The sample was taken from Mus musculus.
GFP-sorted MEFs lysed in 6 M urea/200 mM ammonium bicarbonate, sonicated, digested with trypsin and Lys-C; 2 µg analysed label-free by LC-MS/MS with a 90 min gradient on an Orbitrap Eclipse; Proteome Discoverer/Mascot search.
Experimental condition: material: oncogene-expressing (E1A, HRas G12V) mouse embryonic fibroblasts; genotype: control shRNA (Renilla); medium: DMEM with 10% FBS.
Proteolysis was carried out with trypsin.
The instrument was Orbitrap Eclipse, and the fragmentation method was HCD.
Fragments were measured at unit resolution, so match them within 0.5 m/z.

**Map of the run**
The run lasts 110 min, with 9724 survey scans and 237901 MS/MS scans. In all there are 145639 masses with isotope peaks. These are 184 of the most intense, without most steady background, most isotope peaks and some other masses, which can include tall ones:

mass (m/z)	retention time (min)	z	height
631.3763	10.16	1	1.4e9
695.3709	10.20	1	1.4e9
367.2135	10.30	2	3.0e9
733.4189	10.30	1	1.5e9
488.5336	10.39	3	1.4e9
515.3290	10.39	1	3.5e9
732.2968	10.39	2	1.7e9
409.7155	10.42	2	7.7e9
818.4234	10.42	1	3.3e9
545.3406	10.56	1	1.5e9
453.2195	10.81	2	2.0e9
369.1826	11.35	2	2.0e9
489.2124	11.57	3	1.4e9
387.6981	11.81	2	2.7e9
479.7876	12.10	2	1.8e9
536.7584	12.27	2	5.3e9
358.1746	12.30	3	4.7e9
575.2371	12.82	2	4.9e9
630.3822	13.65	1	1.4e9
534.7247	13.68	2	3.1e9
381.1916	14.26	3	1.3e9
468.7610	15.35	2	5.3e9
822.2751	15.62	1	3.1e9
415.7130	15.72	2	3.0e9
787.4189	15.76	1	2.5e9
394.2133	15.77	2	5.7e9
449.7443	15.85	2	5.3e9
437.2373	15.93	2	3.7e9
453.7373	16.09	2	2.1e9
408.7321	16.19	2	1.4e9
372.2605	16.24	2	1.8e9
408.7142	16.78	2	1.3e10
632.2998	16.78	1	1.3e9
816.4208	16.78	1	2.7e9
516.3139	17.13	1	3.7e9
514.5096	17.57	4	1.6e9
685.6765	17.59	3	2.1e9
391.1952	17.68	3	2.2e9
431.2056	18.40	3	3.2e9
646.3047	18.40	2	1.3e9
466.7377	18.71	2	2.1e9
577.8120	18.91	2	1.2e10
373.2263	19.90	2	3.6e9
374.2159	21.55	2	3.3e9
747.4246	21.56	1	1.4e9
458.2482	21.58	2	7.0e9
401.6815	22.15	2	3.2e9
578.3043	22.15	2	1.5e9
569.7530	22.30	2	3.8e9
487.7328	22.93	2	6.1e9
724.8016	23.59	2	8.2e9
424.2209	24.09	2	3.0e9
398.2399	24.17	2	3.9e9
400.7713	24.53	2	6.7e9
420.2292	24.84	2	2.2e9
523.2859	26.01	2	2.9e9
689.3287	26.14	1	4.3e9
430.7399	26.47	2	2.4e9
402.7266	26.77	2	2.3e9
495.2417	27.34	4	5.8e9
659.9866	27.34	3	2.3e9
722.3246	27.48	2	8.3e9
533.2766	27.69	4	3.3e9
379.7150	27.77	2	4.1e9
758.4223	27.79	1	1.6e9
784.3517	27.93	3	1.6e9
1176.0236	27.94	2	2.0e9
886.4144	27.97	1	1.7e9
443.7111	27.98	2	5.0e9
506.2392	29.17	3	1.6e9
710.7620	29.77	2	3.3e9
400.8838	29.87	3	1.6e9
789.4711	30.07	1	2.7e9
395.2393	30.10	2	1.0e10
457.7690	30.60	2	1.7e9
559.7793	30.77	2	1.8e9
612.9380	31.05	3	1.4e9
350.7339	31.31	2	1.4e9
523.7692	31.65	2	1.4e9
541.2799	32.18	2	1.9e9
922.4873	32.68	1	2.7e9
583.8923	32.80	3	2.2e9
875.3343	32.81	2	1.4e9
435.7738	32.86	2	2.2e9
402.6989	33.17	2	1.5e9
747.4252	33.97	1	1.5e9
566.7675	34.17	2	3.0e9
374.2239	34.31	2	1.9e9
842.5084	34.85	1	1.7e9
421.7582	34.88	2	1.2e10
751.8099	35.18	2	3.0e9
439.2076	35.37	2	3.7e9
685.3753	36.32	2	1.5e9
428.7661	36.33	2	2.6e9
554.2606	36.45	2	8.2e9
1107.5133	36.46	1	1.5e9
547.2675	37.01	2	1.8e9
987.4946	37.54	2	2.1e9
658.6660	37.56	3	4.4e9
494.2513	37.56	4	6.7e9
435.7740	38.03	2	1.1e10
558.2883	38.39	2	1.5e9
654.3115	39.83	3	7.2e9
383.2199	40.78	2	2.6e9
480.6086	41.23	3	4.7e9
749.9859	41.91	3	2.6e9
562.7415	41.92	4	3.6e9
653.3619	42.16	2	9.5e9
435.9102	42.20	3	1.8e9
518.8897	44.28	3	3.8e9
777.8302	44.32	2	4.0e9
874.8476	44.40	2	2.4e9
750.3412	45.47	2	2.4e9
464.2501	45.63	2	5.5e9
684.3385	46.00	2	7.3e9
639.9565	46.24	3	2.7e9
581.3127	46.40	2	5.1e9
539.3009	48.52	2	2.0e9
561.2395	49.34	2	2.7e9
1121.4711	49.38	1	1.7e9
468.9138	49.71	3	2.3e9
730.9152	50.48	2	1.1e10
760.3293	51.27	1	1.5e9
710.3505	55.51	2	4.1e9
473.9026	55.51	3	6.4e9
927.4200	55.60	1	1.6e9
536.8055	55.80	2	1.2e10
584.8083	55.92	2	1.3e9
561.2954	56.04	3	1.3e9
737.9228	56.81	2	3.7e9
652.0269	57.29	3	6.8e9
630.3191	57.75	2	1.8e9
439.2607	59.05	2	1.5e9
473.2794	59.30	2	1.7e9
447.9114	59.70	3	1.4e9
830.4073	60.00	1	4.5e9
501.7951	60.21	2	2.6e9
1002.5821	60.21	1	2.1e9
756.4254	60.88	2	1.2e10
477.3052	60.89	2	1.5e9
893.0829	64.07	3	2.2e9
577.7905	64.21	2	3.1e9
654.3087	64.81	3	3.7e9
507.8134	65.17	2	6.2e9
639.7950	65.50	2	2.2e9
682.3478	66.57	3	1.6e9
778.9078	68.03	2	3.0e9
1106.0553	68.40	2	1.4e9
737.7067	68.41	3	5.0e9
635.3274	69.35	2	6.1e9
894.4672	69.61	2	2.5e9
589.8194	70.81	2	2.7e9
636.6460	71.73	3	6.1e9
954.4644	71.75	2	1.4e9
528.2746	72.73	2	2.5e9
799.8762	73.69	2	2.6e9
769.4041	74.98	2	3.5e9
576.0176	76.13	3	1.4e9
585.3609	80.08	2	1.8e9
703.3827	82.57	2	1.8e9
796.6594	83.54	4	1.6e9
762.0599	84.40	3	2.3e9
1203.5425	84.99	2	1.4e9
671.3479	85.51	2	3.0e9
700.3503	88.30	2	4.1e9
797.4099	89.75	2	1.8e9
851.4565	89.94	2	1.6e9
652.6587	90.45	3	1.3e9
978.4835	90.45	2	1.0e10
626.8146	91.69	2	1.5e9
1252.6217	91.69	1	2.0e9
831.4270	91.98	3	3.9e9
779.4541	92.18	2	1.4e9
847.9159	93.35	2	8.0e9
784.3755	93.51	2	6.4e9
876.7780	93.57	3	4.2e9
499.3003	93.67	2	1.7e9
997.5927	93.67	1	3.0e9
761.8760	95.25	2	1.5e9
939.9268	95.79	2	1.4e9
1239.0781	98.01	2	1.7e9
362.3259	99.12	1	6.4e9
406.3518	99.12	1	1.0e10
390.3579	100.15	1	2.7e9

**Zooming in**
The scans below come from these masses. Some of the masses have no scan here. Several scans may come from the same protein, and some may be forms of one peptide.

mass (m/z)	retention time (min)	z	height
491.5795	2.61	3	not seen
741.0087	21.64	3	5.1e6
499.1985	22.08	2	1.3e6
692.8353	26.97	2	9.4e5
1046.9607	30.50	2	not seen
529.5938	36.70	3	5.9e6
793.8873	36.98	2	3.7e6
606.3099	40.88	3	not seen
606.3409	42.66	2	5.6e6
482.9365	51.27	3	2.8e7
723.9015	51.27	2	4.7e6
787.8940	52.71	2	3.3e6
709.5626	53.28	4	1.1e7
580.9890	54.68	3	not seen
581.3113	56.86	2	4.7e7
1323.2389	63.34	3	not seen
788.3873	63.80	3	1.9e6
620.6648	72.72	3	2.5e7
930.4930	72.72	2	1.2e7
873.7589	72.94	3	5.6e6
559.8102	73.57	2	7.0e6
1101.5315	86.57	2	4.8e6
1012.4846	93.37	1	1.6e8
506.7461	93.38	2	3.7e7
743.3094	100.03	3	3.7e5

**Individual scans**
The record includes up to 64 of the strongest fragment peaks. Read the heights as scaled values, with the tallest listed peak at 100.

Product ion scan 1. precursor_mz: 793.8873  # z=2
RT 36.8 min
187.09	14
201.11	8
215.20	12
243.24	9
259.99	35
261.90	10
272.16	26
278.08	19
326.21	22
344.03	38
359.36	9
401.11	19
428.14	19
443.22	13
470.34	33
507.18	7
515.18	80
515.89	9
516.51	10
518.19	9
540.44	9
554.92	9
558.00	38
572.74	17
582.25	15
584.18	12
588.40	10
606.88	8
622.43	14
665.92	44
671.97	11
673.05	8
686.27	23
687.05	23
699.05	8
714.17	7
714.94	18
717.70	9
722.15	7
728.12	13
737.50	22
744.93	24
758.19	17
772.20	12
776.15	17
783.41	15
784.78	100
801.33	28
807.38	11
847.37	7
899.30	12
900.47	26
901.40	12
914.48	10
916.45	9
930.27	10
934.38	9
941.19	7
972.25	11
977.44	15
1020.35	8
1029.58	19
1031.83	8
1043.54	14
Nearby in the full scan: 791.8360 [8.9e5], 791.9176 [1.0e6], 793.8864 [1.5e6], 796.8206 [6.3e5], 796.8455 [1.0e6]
Peak annotations:
272.16	y_2 +PR
428.14	y_3 +R
686.27	y_5 +EE
801.33	y_6 +D
401.11	y_6^2+
916.45	y_7 +D
1029.58	y_8 +I
515.18	y_8^2+
572.74	y_9^2+ +D
622.43	y_10^2+ +V
737.50	y_12^2+ +TE
215.20	b_2 +LT
344.03	b_3 +E
443.22	b_4 +V
558.00	b_5 +D
899.30	y_7-NH3
326.21	b_3-H2O
187.09	a_2
784.78	parent-H2O^2+
Top candidate: LTEVDIDDEERPR
Assignment confidence: near certain

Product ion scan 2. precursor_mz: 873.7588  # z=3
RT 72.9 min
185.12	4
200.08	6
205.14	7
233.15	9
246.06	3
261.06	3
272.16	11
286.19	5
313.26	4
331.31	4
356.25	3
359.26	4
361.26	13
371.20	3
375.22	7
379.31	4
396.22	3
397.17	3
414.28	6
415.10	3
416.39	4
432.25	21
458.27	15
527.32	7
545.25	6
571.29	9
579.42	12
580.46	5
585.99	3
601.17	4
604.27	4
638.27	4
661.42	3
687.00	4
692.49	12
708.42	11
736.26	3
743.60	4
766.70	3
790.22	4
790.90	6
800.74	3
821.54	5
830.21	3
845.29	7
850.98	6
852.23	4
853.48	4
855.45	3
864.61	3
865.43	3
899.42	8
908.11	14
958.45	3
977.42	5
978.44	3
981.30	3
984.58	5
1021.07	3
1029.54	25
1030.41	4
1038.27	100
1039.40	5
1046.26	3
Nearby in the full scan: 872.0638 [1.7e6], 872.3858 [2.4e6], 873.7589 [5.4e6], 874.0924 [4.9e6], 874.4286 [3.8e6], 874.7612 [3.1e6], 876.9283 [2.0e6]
Peak annotations:
272.16	y_2 +PR
371.20	y_3 +V
458.27	y_4 +S
571.29	y_5 +L
708.42	y_6 +H
821.54	y_7 +L
984.58	y_8 +Y
850.98	y_15^2+
908.11	y_16^2+ +N
1038.27	y_18^2+ +PY
692.49	y_18^3+
233.15	b_2 +TM
361.26	b_3 +Q
432.25	b_4 +A
545.25	b_5 +L
205.14	a_2
Top candidate: TMQALPYNTQGNSNN[+0.9840]YLHLSVPR
Assignment confidence: long shot
Runners-up: TMQALPYNTQGN[+0.9840]SNNYLHLSVPR - long shot; TMQALPYNTQGNSN[+0.9840]NYLHLSVPR - long shot
These differ only in where the modification sits.

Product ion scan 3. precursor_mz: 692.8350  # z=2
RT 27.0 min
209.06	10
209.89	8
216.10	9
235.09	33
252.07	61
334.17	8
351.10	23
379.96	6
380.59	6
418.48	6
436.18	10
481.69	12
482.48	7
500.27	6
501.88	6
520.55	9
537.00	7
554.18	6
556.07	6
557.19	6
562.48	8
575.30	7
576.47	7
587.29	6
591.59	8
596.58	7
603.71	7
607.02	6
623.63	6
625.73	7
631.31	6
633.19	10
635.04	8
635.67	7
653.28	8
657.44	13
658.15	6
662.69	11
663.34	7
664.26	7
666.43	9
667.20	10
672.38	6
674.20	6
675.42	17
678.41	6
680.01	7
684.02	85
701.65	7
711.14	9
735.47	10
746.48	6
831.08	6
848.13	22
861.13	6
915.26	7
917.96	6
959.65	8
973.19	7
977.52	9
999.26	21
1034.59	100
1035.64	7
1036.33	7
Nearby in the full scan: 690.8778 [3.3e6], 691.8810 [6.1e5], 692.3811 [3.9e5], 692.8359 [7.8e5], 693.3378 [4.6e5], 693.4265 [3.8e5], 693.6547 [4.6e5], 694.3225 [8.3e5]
Peak annotations:
575.30	y_5
735.47	y_6 +C[+57.0215]
977.52	y_8 +EL
1034.59	y_9 +G
252.07	b_2 +NH
351.10	b_3 +V
500.27	y_4-H2O
235.09	b_2-NH3
334.17	b_3-NH3
633.19	b_6-NH3
684.02	parent-H2O^2+
1035.64	y_9 isotope
Top candidate: NHVGELC[+57.0215]GETLR
Assignment confidence: near certain

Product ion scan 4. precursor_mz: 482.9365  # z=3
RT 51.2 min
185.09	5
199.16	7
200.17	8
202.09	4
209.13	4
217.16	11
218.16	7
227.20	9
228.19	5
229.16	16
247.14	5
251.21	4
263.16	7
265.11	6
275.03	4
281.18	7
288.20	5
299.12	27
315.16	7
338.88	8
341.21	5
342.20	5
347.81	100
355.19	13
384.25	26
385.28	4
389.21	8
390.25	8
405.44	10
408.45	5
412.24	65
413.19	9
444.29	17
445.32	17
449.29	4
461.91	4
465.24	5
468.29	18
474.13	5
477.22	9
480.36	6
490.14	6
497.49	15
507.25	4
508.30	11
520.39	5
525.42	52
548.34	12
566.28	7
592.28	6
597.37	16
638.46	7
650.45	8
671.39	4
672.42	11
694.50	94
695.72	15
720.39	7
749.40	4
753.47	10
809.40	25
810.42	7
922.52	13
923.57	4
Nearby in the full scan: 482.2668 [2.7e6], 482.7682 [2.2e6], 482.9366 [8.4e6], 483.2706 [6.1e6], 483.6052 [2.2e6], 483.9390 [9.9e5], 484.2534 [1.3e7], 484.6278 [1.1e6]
Peak annotations:
355.19	y_3 +HAK
468.29	y_4 +L
597.37	y_5 +E
694.50	y_6 +P
347.81	y_6^2+
809.40	y_7 +D
405.44	y_7^2+
922.52	y_8 +L
461.91	y_8^2+
185.09	b_2 +PS
299.12	b_3 +N
412.24	b_4 +I
525.42	b_5 +L
638.46	b_6 +L
753.47	b_7 +D
200.17	y_2-H2O
338.88	y_6-H2O^2+
281.18	b_3-H2O
508.30	b_5-NH3
384.25	a_4
477.22	parent-H2O^3+
413.19	b_4 isotope
810.42	y_7 isotope
923.57	y_8 isotope
Top candidate: PSNILLDPELHAK
Assignment confidence: near certain

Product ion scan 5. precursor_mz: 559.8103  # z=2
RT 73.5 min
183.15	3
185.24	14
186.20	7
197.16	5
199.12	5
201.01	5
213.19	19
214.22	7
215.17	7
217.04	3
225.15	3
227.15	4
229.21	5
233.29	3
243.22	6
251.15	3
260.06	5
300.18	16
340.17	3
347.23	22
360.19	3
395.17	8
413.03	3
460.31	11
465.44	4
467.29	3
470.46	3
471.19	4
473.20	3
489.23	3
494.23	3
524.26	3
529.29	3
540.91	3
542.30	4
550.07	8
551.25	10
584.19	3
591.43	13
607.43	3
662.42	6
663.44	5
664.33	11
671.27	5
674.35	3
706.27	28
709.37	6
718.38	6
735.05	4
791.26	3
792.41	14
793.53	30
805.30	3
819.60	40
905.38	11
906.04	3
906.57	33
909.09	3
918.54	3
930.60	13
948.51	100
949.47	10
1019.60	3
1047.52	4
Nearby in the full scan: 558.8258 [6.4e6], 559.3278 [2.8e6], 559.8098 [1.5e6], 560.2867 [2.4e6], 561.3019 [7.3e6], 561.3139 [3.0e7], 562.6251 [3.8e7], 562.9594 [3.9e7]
Peak annotations:
260.06	y_2 +LK
347.23	y_3 +S
460.31	y_4 +I
591.43	y_5 +M
706.27	y_6 +N[+0.9840]
819.60	y_7 +L
948.51	y_8 +E
1047.52	y_9 +V
524.26	y_9^2+
300.18	b_3 +AVE
243.22	y_2-NH3
395.17	b_4-H2O
949.47	y_8 isotope
Top candidate: AVELN[+0.9840]MISLK
Assignment confidence: near certain

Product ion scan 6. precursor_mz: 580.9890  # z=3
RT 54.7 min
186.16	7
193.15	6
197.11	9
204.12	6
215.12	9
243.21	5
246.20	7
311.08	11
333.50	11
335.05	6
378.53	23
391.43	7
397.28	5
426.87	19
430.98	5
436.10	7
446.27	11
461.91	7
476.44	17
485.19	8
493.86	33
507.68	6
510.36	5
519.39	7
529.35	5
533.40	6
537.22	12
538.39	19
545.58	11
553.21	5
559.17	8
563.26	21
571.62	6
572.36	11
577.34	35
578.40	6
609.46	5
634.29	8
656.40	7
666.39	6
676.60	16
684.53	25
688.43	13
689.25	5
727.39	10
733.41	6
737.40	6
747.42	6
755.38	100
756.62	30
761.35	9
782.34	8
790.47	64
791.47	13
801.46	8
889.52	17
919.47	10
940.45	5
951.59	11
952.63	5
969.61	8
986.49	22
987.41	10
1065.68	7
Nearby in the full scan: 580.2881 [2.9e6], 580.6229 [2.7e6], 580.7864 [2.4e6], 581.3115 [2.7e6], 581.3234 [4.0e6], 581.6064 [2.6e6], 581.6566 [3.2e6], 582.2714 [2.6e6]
Peak annotations:
246.20	y_2 +VK
577.34	y_5 +TTE
676.60	y_6 +V
790.47	y_7 +N
889.52	y_8 +V
986.49	y_9 +P
493.86	y_9^2+
529.35	y_10^2+ +A
755.38	b_8
378.53	b_8^2+
426.87	b_9^2+ +P
951.59	b_10 +V
1065.68	b_11 +N
533.40	b_11^2+
969.61	y_9-NH3
666.39	b_7-H2O
737.40	b_8-H2O
476.44	y_4 or b_10^2+
578.40	y_5 isotope
791.47	y_7 isotope
952.63	b_10 isotope
987.41	y_9 isotope
Top candidate: PGMVVTVAPVNVTTEVK
Assignment confidence: near certain

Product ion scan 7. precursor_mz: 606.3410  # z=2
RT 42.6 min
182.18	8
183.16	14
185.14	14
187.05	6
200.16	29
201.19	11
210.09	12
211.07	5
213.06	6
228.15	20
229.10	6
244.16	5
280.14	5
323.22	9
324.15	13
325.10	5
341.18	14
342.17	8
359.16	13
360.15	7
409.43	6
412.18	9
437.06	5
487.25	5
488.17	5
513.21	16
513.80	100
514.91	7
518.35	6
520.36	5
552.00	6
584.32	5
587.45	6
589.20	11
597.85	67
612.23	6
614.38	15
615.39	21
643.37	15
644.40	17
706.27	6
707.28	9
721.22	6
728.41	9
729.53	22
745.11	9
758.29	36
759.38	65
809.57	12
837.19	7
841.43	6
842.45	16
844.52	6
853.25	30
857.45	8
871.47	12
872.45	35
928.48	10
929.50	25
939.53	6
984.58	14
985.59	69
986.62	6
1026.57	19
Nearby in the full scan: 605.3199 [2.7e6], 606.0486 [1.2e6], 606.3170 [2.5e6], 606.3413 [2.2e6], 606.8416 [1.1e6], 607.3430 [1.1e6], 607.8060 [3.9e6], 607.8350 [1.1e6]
Peak annotations:
359.16	y_3 +PSR
487.25	y_4 +Q
643.37	y_6 +GV
758.29	y_7 +N[+0.9840]
871.47	y_8 +L
984.58	y_9 +L
228.15	b_2 +QV
341.18	b_3 +L
244.16	y_2-H2O
210.09	b_2-H2O
323.22	b_3-H2O
324.15	b_3-NH3
707.28	b_7-H2O
200.16	a_2
Top candidate: QVLLN[+0.9840]GVQPSR
Assignment confidence: very likely
Runners-up: QVLLNGVQ[+0.9840]PSR - long shot
These differ only in where the modification sits.

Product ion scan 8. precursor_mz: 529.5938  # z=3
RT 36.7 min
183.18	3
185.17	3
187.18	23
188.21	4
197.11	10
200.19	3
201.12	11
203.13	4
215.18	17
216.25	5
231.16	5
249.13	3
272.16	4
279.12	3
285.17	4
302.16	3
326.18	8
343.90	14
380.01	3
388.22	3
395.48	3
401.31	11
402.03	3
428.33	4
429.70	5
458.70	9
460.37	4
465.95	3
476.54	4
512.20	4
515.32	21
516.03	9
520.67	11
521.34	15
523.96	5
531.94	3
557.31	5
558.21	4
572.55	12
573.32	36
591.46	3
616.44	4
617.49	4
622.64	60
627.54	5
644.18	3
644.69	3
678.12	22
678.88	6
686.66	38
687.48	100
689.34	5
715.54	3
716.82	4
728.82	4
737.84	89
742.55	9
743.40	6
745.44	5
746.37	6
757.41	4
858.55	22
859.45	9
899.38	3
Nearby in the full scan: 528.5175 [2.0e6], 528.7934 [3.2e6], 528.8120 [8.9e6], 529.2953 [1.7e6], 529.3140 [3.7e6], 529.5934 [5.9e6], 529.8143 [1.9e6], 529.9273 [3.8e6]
Same neutral mass as scan 1, in a different charge state and at about the same time. The peaks in common include that scan's b_2, y_2, y_3, y_6^2+, y_8^2+, y_10^2+ and y_12^2+.
Peak annotations:
272.16	y_2 +PR
428.33	y_3 +R
557.31	y_4 +E
401.31	y_6^2+ +DE
458.70	y_7^2+ +D
515.32	y_8^2+ +I
622.64	y_10^2+ +VD
737.84	y_12^2+ +TE
215.18	b_2 +LT
516.03	b_9^2+
678.12	y_11-H2O^2+
197.11	b_2-H2O
326.18	b_3-H2O
187.18	a_2
343.90	y_5^2+ or y_8^3+
686.66	y_11^2+ or y_5
Top candidate: LTEVDIDDEERPR
Assignment confidence: near certain

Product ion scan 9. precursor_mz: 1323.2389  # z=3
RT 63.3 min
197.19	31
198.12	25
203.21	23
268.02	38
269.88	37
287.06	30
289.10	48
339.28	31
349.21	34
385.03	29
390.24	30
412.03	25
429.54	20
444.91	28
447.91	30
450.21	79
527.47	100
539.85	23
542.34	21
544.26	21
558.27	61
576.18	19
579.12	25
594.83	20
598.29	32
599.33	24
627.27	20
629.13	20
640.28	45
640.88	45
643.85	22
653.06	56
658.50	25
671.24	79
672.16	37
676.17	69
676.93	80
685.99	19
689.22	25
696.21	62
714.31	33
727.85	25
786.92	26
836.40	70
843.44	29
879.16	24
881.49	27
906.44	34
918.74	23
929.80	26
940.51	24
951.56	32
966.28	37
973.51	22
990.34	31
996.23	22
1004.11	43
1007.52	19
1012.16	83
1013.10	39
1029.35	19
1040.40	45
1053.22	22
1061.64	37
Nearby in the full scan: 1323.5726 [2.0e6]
Peak annotations:
349.21	y_3 +TTK
450.21	y_4 +T
579.12	y_5 +E
676.17	y_6 +P
836.40	y_7 +C[+57.0215]
576.18	b_5
689.22	b_6 +L
1012.16	b_18^2+
843.44	b_8-H2O
Top candidate: EGTC[+57.0215]QLGDQC[+57.0215]C[+57.0215]YSHSPAAPVASGDIPIEEC[+57.0215]PETTTK via the M+2 peak
Assignment confidence: very likely

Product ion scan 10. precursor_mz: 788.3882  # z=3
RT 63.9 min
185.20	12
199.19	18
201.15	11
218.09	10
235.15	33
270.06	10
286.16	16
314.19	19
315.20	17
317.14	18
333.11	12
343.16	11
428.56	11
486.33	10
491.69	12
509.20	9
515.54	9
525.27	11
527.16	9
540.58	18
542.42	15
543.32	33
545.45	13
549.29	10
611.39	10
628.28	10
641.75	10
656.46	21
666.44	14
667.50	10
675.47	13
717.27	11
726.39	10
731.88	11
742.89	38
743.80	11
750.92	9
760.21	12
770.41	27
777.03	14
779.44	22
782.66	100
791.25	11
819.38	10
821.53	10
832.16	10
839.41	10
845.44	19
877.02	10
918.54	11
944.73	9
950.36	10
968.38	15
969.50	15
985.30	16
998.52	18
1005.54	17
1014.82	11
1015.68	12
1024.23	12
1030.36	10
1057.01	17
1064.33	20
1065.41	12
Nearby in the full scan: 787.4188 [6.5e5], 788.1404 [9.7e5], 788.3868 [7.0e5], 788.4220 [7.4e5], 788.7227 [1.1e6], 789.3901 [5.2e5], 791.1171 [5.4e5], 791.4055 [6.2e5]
Peak annotations:
218.09	y_2 +AK
317.14	y_3 +V
545.45	y_5 +ID
717.27	y_7 +GD
845.44	y_8 +Q
549.29	y_10^2+ +N[+0.9840]H
641.75	y_12^2+ +GQ
985.30	y_18^2+
742.89	y_20^3+ +PC[+57.0215]
235.15	b_2 +HP
542.42	b_4 +C[+57.0215]F
839.41	b_7 +IIA
968.38	b_8 +E
760.21	b_13^2+
1024.23	b_18^2+
201.15	y_2-NH3
782.66	parent-H2O^3+
Top candidate: HPC[+57.0215]FIIAEIGQN[+0.9840]HQGDIDVAK
Assignment confidence: very likely

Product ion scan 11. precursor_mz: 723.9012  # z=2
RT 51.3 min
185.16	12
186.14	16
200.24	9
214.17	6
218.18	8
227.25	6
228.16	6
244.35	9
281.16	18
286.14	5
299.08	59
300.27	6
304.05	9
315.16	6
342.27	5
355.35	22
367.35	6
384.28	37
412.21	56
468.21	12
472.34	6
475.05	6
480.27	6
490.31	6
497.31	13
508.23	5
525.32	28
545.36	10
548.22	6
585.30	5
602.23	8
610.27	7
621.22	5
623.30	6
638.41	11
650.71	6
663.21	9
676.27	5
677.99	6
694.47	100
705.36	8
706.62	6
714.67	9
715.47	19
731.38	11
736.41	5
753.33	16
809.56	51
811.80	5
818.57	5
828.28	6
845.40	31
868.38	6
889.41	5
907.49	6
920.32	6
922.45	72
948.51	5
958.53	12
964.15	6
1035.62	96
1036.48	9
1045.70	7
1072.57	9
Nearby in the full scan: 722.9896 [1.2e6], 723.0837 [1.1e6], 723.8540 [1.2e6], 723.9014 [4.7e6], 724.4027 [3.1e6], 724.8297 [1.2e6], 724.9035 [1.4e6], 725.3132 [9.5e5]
The same neutral mass as scan 4, at another charge and at about the same time. Shared peaks include that scan's b_5, b_6, b_7, y_3, y_4, y_6, y_7 and y_8.
Peak annotations:
218.18	y_2 +AK
355.35	y_3 +H
468.21	y_4 +L
694.47	y_6 +PE
809.56	y_7 +D
922.45	y_8 +L
1035.62	y_9 +L
185.16	b_2 +PS
299.08	b_3 +N
412.21	b_4 +I
525.32	b_5 +L
638.41	b_6 +L
753.33	b_7 +D
200.24	y_2-H2O
676.27	y_6-H2O
281.16	b_3-H2O
508.23	b_5-NH3
736.41	b_7-NH3
384.28	a_4
497.31	a_5
714.67	parent-H2O^2+
1036.48	y_9 isotope
Top candidate: PSNILLDPELHAK
Assignment confidence: near certain

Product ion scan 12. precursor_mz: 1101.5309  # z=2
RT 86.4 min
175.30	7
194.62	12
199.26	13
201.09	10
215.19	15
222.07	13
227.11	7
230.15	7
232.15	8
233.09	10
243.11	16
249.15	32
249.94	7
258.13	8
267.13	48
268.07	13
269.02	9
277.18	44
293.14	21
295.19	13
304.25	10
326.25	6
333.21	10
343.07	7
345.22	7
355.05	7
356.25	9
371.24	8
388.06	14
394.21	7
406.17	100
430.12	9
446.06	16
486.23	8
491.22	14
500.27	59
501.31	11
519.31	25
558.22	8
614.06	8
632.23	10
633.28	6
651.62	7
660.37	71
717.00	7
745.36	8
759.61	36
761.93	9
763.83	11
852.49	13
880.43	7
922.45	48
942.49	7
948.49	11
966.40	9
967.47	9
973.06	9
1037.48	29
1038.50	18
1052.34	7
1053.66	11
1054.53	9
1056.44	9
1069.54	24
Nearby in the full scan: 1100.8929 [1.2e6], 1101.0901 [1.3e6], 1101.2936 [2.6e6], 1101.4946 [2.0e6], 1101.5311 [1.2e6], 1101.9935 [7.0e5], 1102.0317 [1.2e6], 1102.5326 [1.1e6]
Peak annotations:
175.30	y_1 +R
304.25	y_2 +E
500.27	y_4 +PV
660.37	y_5 +C[+57.0215]
922.45	y_7 +YV
1069.54	y_8 +F
277.18	b_2 +IY
406.17	b_3 +E
519.31	b_4 +I
948.49	b_8
249.15	a_2
491.22	a_4
Top candidate: IYEIIDNSQGFYVC[+57.0215]PVER
Assignment confidence: near certain

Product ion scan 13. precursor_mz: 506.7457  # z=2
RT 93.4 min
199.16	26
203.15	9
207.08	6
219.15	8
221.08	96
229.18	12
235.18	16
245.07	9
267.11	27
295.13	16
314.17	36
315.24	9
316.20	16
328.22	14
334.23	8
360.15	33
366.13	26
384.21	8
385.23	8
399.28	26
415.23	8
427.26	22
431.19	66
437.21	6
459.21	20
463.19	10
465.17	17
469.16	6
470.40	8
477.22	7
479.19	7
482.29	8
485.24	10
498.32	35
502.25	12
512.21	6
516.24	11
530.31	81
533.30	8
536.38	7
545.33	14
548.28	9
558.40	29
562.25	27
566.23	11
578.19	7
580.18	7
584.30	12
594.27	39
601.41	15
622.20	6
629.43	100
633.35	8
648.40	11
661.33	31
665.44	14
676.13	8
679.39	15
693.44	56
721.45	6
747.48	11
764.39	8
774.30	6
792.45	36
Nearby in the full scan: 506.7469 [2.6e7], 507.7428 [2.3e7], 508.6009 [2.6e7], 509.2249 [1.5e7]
Peak annotations:
221.08	y_2 +MA
384.21	y_3 +Y
199.16	b_2 +VV
314.17	b_3 +D
427.26	b_4 +L
558.40	b_5 +M
629.43	b_6 +A
792.45	b_7 +Y
366.13	y_3-H2O
437.21	y_4-H2O
774.30	b_7-H2O
Top candidate: VVDLMAYMA
Assignment confidence: near certain

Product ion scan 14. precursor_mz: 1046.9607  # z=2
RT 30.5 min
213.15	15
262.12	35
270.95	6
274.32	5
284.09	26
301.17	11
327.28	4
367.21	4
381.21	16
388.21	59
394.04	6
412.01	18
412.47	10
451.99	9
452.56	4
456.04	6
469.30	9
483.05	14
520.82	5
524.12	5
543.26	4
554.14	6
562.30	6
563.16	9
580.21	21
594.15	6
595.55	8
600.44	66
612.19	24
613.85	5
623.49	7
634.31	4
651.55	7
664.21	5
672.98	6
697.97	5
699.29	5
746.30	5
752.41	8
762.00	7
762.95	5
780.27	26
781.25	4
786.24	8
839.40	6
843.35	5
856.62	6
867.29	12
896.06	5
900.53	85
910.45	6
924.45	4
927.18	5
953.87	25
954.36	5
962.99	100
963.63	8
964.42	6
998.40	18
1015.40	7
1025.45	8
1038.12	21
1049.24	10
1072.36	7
Peak annotations:
274.32	y_2 +VR
388.21	y_4 +GG
600.44	y_6 +PD
786.24	y_8 +GE
843.35	y_9 +G
900.53	y_10 +G
1015.40	y_11 +D
1072.36	y_12 +G
613.85	y_14^2+ +GP
962.99	y_21^2+
381.21	b_4
451.99	b_5 +A
580.21	b_6 +Q
780.27	b_8 +AE
867.29	b_9 +S
924.45	b_10 +G
953.87	y_21-H2O^2+
562.30	b_6-H2O
563.16	b_6-NH3
634.31	b_7-NH3
752.41	a_8
839.40	a_9
998.40	y_11-NH3 or y_22^2+
1038.12	parent-H2O^2+
781.25	b_8 isotope
Top candidate: PAPDAQAESGPGDGGGEPDGGVR
Assignment confidence: near certain

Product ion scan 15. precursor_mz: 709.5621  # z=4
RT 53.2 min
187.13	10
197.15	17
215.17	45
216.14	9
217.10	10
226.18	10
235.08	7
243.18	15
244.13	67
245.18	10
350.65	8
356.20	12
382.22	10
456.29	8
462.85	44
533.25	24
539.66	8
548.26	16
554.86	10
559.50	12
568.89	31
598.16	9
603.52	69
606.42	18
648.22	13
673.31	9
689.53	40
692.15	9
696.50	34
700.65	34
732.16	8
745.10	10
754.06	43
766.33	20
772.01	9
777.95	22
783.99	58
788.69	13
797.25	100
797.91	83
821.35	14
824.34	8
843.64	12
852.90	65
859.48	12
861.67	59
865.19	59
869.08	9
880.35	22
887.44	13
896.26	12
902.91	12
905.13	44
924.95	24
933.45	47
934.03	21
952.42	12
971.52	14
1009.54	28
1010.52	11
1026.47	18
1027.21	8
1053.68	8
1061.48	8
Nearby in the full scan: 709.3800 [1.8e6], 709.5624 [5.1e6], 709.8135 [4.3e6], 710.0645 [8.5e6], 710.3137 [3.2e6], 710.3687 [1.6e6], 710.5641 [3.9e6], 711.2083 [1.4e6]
Peak annotations:
244.13	y_2 +PK
187.13	y_3^2+ +E
533.25	y_4 +C[+57.0215]
648.22	y_5 +D
689.53	y_11^2+
754.06	y_12^2+ +E
797.25	y_13^2+ +S
861.67	y_14^2+ +Q
905.13	y_15^2+ +S
933.45	y_16^2+ +G
1026.47	y_17^2+ +W
783.99	y_19^3+ +HC[+57.0215]
902.91	y_22^3+ +LMI
243.18	b_2 +EL
732.16	y_18-H2O^3+
766.33	b_6-H2O
952.42	b_7-H2O
215.17	a_2
356.20	y_3-NH3 or b_3-H2O
865.19	b_14^2+ or y_21^3+
Top candidate: ELMIHC[+57.0215]WGSQSENRPSFQDC[+57.0215]EPK
Assignment confidence: near certain

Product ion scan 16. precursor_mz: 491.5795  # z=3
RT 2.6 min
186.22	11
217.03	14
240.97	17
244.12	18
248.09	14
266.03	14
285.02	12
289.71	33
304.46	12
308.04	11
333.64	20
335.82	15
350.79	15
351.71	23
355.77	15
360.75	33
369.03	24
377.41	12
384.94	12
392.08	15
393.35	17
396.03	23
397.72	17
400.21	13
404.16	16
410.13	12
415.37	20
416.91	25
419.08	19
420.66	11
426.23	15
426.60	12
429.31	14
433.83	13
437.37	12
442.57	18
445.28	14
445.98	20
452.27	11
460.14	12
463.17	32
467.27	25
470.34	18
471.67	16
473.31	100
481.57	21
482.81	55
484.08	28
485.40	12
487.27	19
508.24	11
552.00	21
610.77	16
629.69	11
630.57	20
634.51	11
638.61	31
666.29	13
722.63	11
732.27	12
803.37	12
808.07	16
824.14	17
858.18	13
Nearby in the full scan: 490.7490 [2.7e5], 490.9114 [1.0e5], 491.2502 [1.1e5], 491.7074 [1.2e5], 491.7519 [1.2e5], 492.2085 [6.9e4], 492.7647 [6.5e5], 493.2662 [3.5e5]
Peak annotations: no assignments
Top candidate: no confident match

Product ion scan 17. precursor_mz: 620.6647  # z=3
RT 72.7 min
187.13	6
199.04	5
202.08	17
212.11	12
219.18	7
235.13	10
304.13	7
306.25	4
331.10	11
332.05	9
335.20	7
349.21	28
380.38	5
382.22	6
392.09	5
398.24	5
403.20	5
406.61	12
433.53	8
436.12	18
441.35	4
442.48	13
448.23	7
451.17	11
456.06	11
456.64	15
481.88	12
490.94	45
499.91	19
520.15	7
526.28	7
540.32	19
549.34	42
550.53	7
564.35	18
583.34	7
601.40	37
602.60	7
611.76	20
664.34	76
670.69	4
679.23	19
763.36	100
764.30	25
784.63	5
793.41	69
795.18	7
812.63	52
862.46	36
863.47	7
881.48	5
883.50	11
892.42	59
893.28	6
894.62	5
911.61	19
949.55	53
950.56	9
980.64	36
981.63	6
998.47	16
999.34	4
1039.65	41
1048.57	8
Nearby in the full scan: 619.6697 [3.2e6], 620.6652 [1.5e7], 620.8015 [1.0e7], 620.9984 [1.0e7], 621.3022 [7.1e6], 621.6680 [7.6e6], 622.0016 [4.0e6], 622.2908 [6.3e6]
Peak annotations:
335.20	y_2 +C[+57.0215]R
436.12	y_3 +T
549.34	y_4 +L
664.34	y_5 +D
763.36	y_6 +V
382.22	y_6^2+
862.46	y_7 +V
949.55	y_8 +S
1048.57	y_9 +V
304.13	b_2 +FR
403.20	b_3 +V
202.08	b_3^2+
601.40	b_5 +PT
911.61	b_8 +PNV
456.64	b_8^2+
998.47	b_9 +S
499.91	b_9^2+
583.34	b_5-H2O
490.94	b_9-H2O^2+
540.32	b_10-H2O^2+
550.53	y_4 isotope
602.60	b_5 isotope
764.30	y_6 isotope
863.47	y_7 isotope
950.56	y_8 isotope
999.34	b_9 isotope
Top candidate: FRVPTPNVSVVDLTC[+57.0215]R
Assignment confidence: near certain

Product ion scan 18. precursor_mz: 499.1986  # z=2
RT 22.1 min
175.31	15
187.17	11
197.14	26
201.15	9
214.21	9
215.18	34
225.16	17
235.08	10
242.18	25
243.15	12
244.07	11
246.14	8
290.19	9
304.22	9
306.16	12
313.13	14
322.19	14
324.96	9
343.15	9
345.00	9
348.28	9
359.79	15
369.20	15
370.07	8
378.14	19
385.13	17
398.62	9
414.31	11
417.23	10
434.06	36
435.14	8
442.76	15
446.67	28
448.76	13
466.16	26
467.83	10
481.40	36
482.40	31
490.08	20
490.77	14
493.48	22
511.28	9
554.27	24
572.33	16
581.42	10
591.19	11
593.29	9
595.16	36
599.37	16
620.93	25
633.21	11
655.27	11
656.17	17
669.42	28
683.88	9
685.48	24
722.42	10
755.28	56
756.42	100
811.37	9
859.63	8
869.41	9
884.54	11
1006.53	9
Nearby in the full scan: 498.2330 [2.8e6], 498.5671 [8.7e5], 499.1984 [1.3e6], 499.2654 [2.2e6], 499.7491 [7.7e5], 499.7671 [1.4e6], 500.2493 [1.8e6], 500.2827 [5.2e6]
Peak annotations:
175.31	y_1 +R
306.16	y_2 +M
466.16	y_3 +C[+57.0215]
595.16	y_4 +E
755.28	y_5 +C[+57.0215]
378.14	y_5^2+
225.16	b_2-H2O
385.13	b_3-H2O
215.18	a_2
490.08	parent-H2O^2+
Top candidate: ELC[+57.0215]EC[+57.0215]MR
Assignment confidence: near certain

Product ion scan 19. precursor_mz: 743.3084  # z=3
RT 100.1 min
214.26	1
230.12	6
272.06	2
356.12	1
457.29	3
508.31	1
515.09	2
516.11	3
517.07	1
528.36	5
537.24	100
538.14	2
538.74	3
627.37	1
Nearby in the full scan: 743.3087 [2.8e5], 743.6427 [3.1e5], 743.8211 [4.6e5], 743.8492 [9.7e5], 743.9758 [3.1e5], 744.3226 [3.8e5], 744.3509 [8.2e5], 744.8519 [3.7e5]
Peak annotations:
230.12	y_2 +PN
272.06	b_2 +[-17.0265]-QC[+57.0215]
516.11	b_4 +ED
517.07	b_4 isotope
Top candidate: [-17.0265]-QC[+57.0215]EDLANFTENMVVFGC[+57.0215]PN
Assignment confidence: toss-up

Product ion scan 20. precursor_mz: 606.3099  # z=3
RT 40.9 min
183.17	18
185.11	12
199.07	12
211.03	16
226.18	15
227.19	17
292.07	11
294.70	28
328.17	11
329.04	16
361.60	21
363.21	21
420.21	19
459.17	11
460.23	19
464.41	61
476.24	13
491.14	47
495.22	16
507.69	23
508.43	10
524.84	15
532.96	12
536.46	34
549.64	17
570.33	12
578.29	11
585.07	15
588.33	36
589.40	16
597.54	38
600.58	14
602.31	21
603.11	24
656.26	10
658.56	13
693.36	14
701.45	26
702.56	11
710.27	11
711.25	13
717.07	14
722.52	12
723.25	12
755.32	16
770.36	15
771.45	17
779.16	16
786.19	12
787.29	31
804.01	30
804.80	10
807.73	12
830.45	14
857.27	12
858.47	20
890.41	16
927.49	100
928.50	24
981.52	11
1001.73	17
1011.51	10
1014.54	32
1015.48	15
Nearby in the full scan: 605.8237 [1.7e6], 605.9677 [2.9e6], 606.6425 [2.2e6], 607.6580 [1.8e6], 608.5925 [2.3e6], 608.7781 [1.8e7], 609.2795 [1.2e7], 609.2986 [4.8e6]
Peak annotations: no assignments
Top candidate: unknown

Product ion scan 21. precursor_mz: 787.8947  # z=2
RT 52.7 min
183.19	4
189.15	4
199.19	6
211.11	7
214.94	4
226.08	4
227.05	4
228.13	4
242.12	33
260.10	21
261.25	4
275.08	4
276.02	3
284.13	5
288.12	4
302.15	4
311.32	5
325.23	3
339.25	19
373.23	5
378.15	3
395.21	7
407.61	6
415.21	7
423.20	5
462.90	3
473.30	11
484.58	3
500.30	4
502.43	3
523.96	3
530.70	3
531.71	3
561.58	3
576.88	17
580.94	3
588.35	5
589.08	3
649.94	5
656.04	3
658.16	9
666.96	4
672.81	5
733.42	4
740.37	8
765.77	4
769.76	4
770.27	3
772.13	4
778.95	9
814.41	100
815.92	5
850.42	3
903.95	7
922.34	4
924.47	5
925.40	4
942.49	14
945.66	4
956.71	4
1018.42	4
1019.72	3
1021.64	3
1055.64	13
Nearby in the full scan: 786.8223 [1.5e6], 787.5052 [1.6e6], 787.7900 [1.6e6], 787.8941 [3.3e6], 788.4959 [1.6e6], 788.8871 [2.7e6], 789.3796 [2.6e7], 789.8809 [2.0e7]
Peak annotations:
288.12	y_2 +LR
473.30	y_4 +AN
588.35	y_5 +D
814.41	y_7 +PE
942.49	y_8 +Q
1055.64	y_9 +L
576.88	y_10^2+ +P
658.16	y_11^2+ +Y
189.15	b_2 +TS
260.10	b_3 +A
423.20	b_4 +Y
924.47	y_8-H2O
242.12	b_3-H2O
395.21	a_4
733.42	a_7
778.95	parent-H2O^2+
Top candidate: TSAYPLQPEDANLR
Assignment confidence: near certain

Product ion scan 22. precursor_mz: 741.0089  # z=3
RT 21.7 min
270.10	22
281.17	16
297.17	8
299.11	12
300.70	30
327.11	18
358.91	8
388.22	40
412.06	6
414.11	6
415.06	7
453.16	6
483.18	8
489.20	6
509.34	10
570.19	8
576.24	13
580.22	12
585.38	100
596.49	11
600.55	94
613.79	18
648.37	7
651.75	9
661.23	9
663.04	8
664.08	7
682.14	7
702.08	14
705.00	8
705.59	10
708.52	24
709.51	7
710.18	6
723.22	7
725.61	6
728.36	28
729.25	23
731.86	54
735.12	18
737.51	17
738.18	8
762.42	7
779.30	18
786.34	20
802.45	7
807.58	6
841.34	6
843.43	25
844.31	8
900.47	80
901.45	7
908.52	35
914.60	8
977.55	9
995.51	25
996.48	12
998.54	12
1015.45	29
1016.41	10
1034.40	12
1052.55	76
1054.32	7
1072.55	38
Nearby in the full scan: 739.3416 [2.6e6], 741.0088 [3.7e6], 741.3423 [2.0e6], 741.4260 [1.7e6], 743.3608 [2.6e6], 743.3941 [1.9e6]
Relative to scan 14, this peptide measures about 128.10 Da heavier. Recurring here: that scan's y_4, y_8, y_9, y_10, y_11, y_12 and y_14^2+. Shifted by that mass: scan 14's b_4 to 509.34 (b_5 here), b_5 to 580.22 (b_6 here), b_6 to 708.52 (b_7 here), b_8 to 908.52 (b_9 here), b_9 to 995.51 (b_10 here).
Peak annotations:
388.22	y_4
300.70	y_6^2+ +PD
786.34	y_8 +GE
843.43	y_9 +G
900.47	y_10 +G
1015.45	y_11 +D
1072.55	y_12 +G
585.38	y_13^2+ +P
613.79	y_14^2+ +G
914.60	y_20^2+
297.17	b_3 +KPA
509.34	b_5 +PD
580.22	b_6 +A
708.52	b_7 +Q
779.30	b_8 +A
908.52	b_9 +E
995.51	b_10 +S
1052.55	b_11 +G
661.23	b_14^2+ +PGD
648.37	y_15-H2O^2+
762.42	b_8-NH3
977.55	b_10-H2O
802.45	b_18-H2O^2+
998.54	y_22^2+ or y_11-NH3
735.12	parent-H2O^3+
709.51	b_7 isotope
844.31	y_9 isotope
901.45	y_10 isotope
996.48	b_10 isotope
1016.41	y_11 isotope
Top candidate: KPAPDAQAESGPGDGGGEPDGGVR
Assignment confidence: near certain

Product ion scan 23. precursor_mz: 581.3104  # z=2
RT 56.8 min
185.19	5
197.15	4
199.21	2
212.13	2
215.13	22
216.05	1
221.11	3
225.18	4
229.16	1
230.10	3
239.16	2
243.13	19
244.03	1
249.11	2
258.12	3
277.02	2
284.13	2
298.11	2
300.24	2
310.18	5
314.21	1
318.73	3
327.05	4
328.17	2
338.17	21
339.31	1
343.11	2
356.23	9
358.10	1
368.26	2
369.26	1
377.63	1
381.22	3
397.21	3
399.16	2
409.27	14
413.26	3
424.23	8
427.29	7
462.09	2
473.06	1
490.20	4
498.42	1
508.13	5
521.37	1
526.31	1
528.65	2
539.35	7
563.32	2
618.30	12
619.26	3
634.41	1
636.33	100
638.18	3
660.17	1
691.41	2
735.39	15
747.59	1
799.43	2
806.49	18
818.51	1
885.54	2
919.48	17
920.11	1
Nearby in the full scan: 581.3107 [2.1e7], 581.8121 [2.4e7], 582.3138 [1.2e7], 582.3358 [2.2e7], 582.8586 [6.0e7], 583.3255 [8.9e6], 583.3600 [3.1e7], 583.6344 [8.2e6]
Peak annotations:
310.18	y_2 +YK
424.23	y_3 +N
539.35	y_4 +N[+0.9840]
636.33	y_5 +P
318.73	y_5^2+
735.39	y_6 +V
806.49	y_7 +A
919.48	y_8 +L
243.13	b_2 +EL
356.23	b_3 +L
427.29	b_4 +A
618.30	y_5-H2O
225.18	b_2-H2O
338.17	b_3-H2O
409.27	b_4-H2O
215.13	a_2
Top candidate: ELLAVPN[+0.9840]NYK
Assignment confidence: very likely
Runners-up: ELLAVPNN[+0.9840]YK - long shot
These differ only in where the modification sits.

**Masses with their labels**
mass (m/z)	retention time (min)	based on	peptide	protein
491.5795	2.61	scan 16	unlabelled	-
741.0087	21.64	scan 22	KPAPDAQAESGPGDGGGEPDGGVR	Larp1
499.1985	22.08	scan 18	ELC[+57.0215]EC[+57.0215]MR	Kdm2a
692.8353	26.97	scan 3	NHVGELC[+57.0215]GETLR	Ints5
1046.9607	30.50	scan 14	PAPDAQAESGPGDGGGEPDGGVR	Larp1
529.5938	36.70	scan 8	LTEVDIDDEERPR	Cwc27
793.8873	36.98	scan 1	LTEVDIDDEERPR	Cwc27
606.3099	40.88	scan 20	unlabelled	-
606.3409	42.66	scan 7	QVLLN[+0.9840]GVQPSR (site uncertain)	C3 of Bos taurus, a contaminant
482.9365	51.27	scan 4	PSNILLDPELHAK	Ripk3
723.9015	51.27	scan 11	PSNILLDPELHAK	Ripk3
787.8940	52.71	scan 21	TSAYPLQPEDANLR	Nans
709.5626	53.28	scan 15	ELMIHC[+57.0215]WGSQSENRPSFQDC[+57.0215]EPK	Ripk3
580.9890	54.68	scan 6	PGMVVTVAPVNVTTEVK	a variant or close relative of Eef1a1
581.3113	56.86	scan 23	ELLAVPN[+0.9840]NYK (site uncertain)	Psat1
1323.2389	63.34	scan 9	EGTC[+57.0215]QLGDQC[+57.0215]C[+57.0215]YSHSPAAPVASGDIPIEEC[+57.0215]PETTTK via the M+2 peak	Trmt1
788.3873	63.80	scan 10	HPC[+57.0215]FIIAEIGQN[+0.9840]HQGDIDVAK	Nans
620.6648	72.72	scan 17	FRVPTPNVSVVDLTC[+57.0215]R	Gapdh (or a close relative)
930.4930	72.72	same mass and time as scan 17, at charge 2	FRVPTPNVSVVDLTC[+57.0215]R	Gapdh (or a close relative)
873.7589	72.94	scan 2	TMQALPYNTQGNSNN[+0.9840]YLHLSVPR (site uncertain)	C3 of Bos taurus, a contaminant
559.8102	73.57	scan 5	AVELN[+0.9840]MISLK	Psat1
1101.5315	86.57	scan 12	IYEIIDNSQGFYVC[+57.0215]PVER	Psat1
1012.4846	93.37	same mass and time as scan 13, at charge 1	VVDLMAYMA	Gapdh
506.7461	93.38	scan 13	VVDLMAYMA	Gapdh
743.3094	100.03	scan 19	[-17.0265]-QC[+57.0215]EDLANFTENMVVFGC[+57.0215]PN (uncertain)	C3 of Bos taurus, a contaminant, if the peptide is right

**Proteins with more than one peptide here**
- Scans 2 and 7: 2 peptides of Complement C3 (C3, Q2UVX4, Bos taurus), a common contaminant. These scans cover residues 304-314 and 438-460 of its 1661 residues. Scan 19 may belong here too.
- Scans 4, 11 and 15: 2 peptides of Receptor-interacting serine/threonine-protein kinase 3 (Ripk3, Q9QZL0). These scans cover residues 146-158 and 265-287 of its 486 residues.
- Scans 5, 12 and 23: 3 peptides of Phosphoserine aminotransferase (Psat1, Q99K85). These scans cover residues 62-71, 278-295 and 324-333 of its 370 residues.
- Scans 10 and 21: 2 peptides of N-acetylneuraminate-9-phosphate synthase (Nans, Q99J77). These scans cover residues 17-37 and 185-198 of its 359 residues.
- Scans 13 and 17: 2 peptides of Glyceraldehyde-3-phosphate dehydrogenase (Gapdh, P16858). These scans cover residues 231-246 and 322-330 of its 333 residues. 1 of the peptides could also come from a close relative.
- Scans 14 and 22: 2 peptides of La-related protein 1 (Larp1, Q6ZQ58). These scans cover residues 27-50 of its 1072 residues.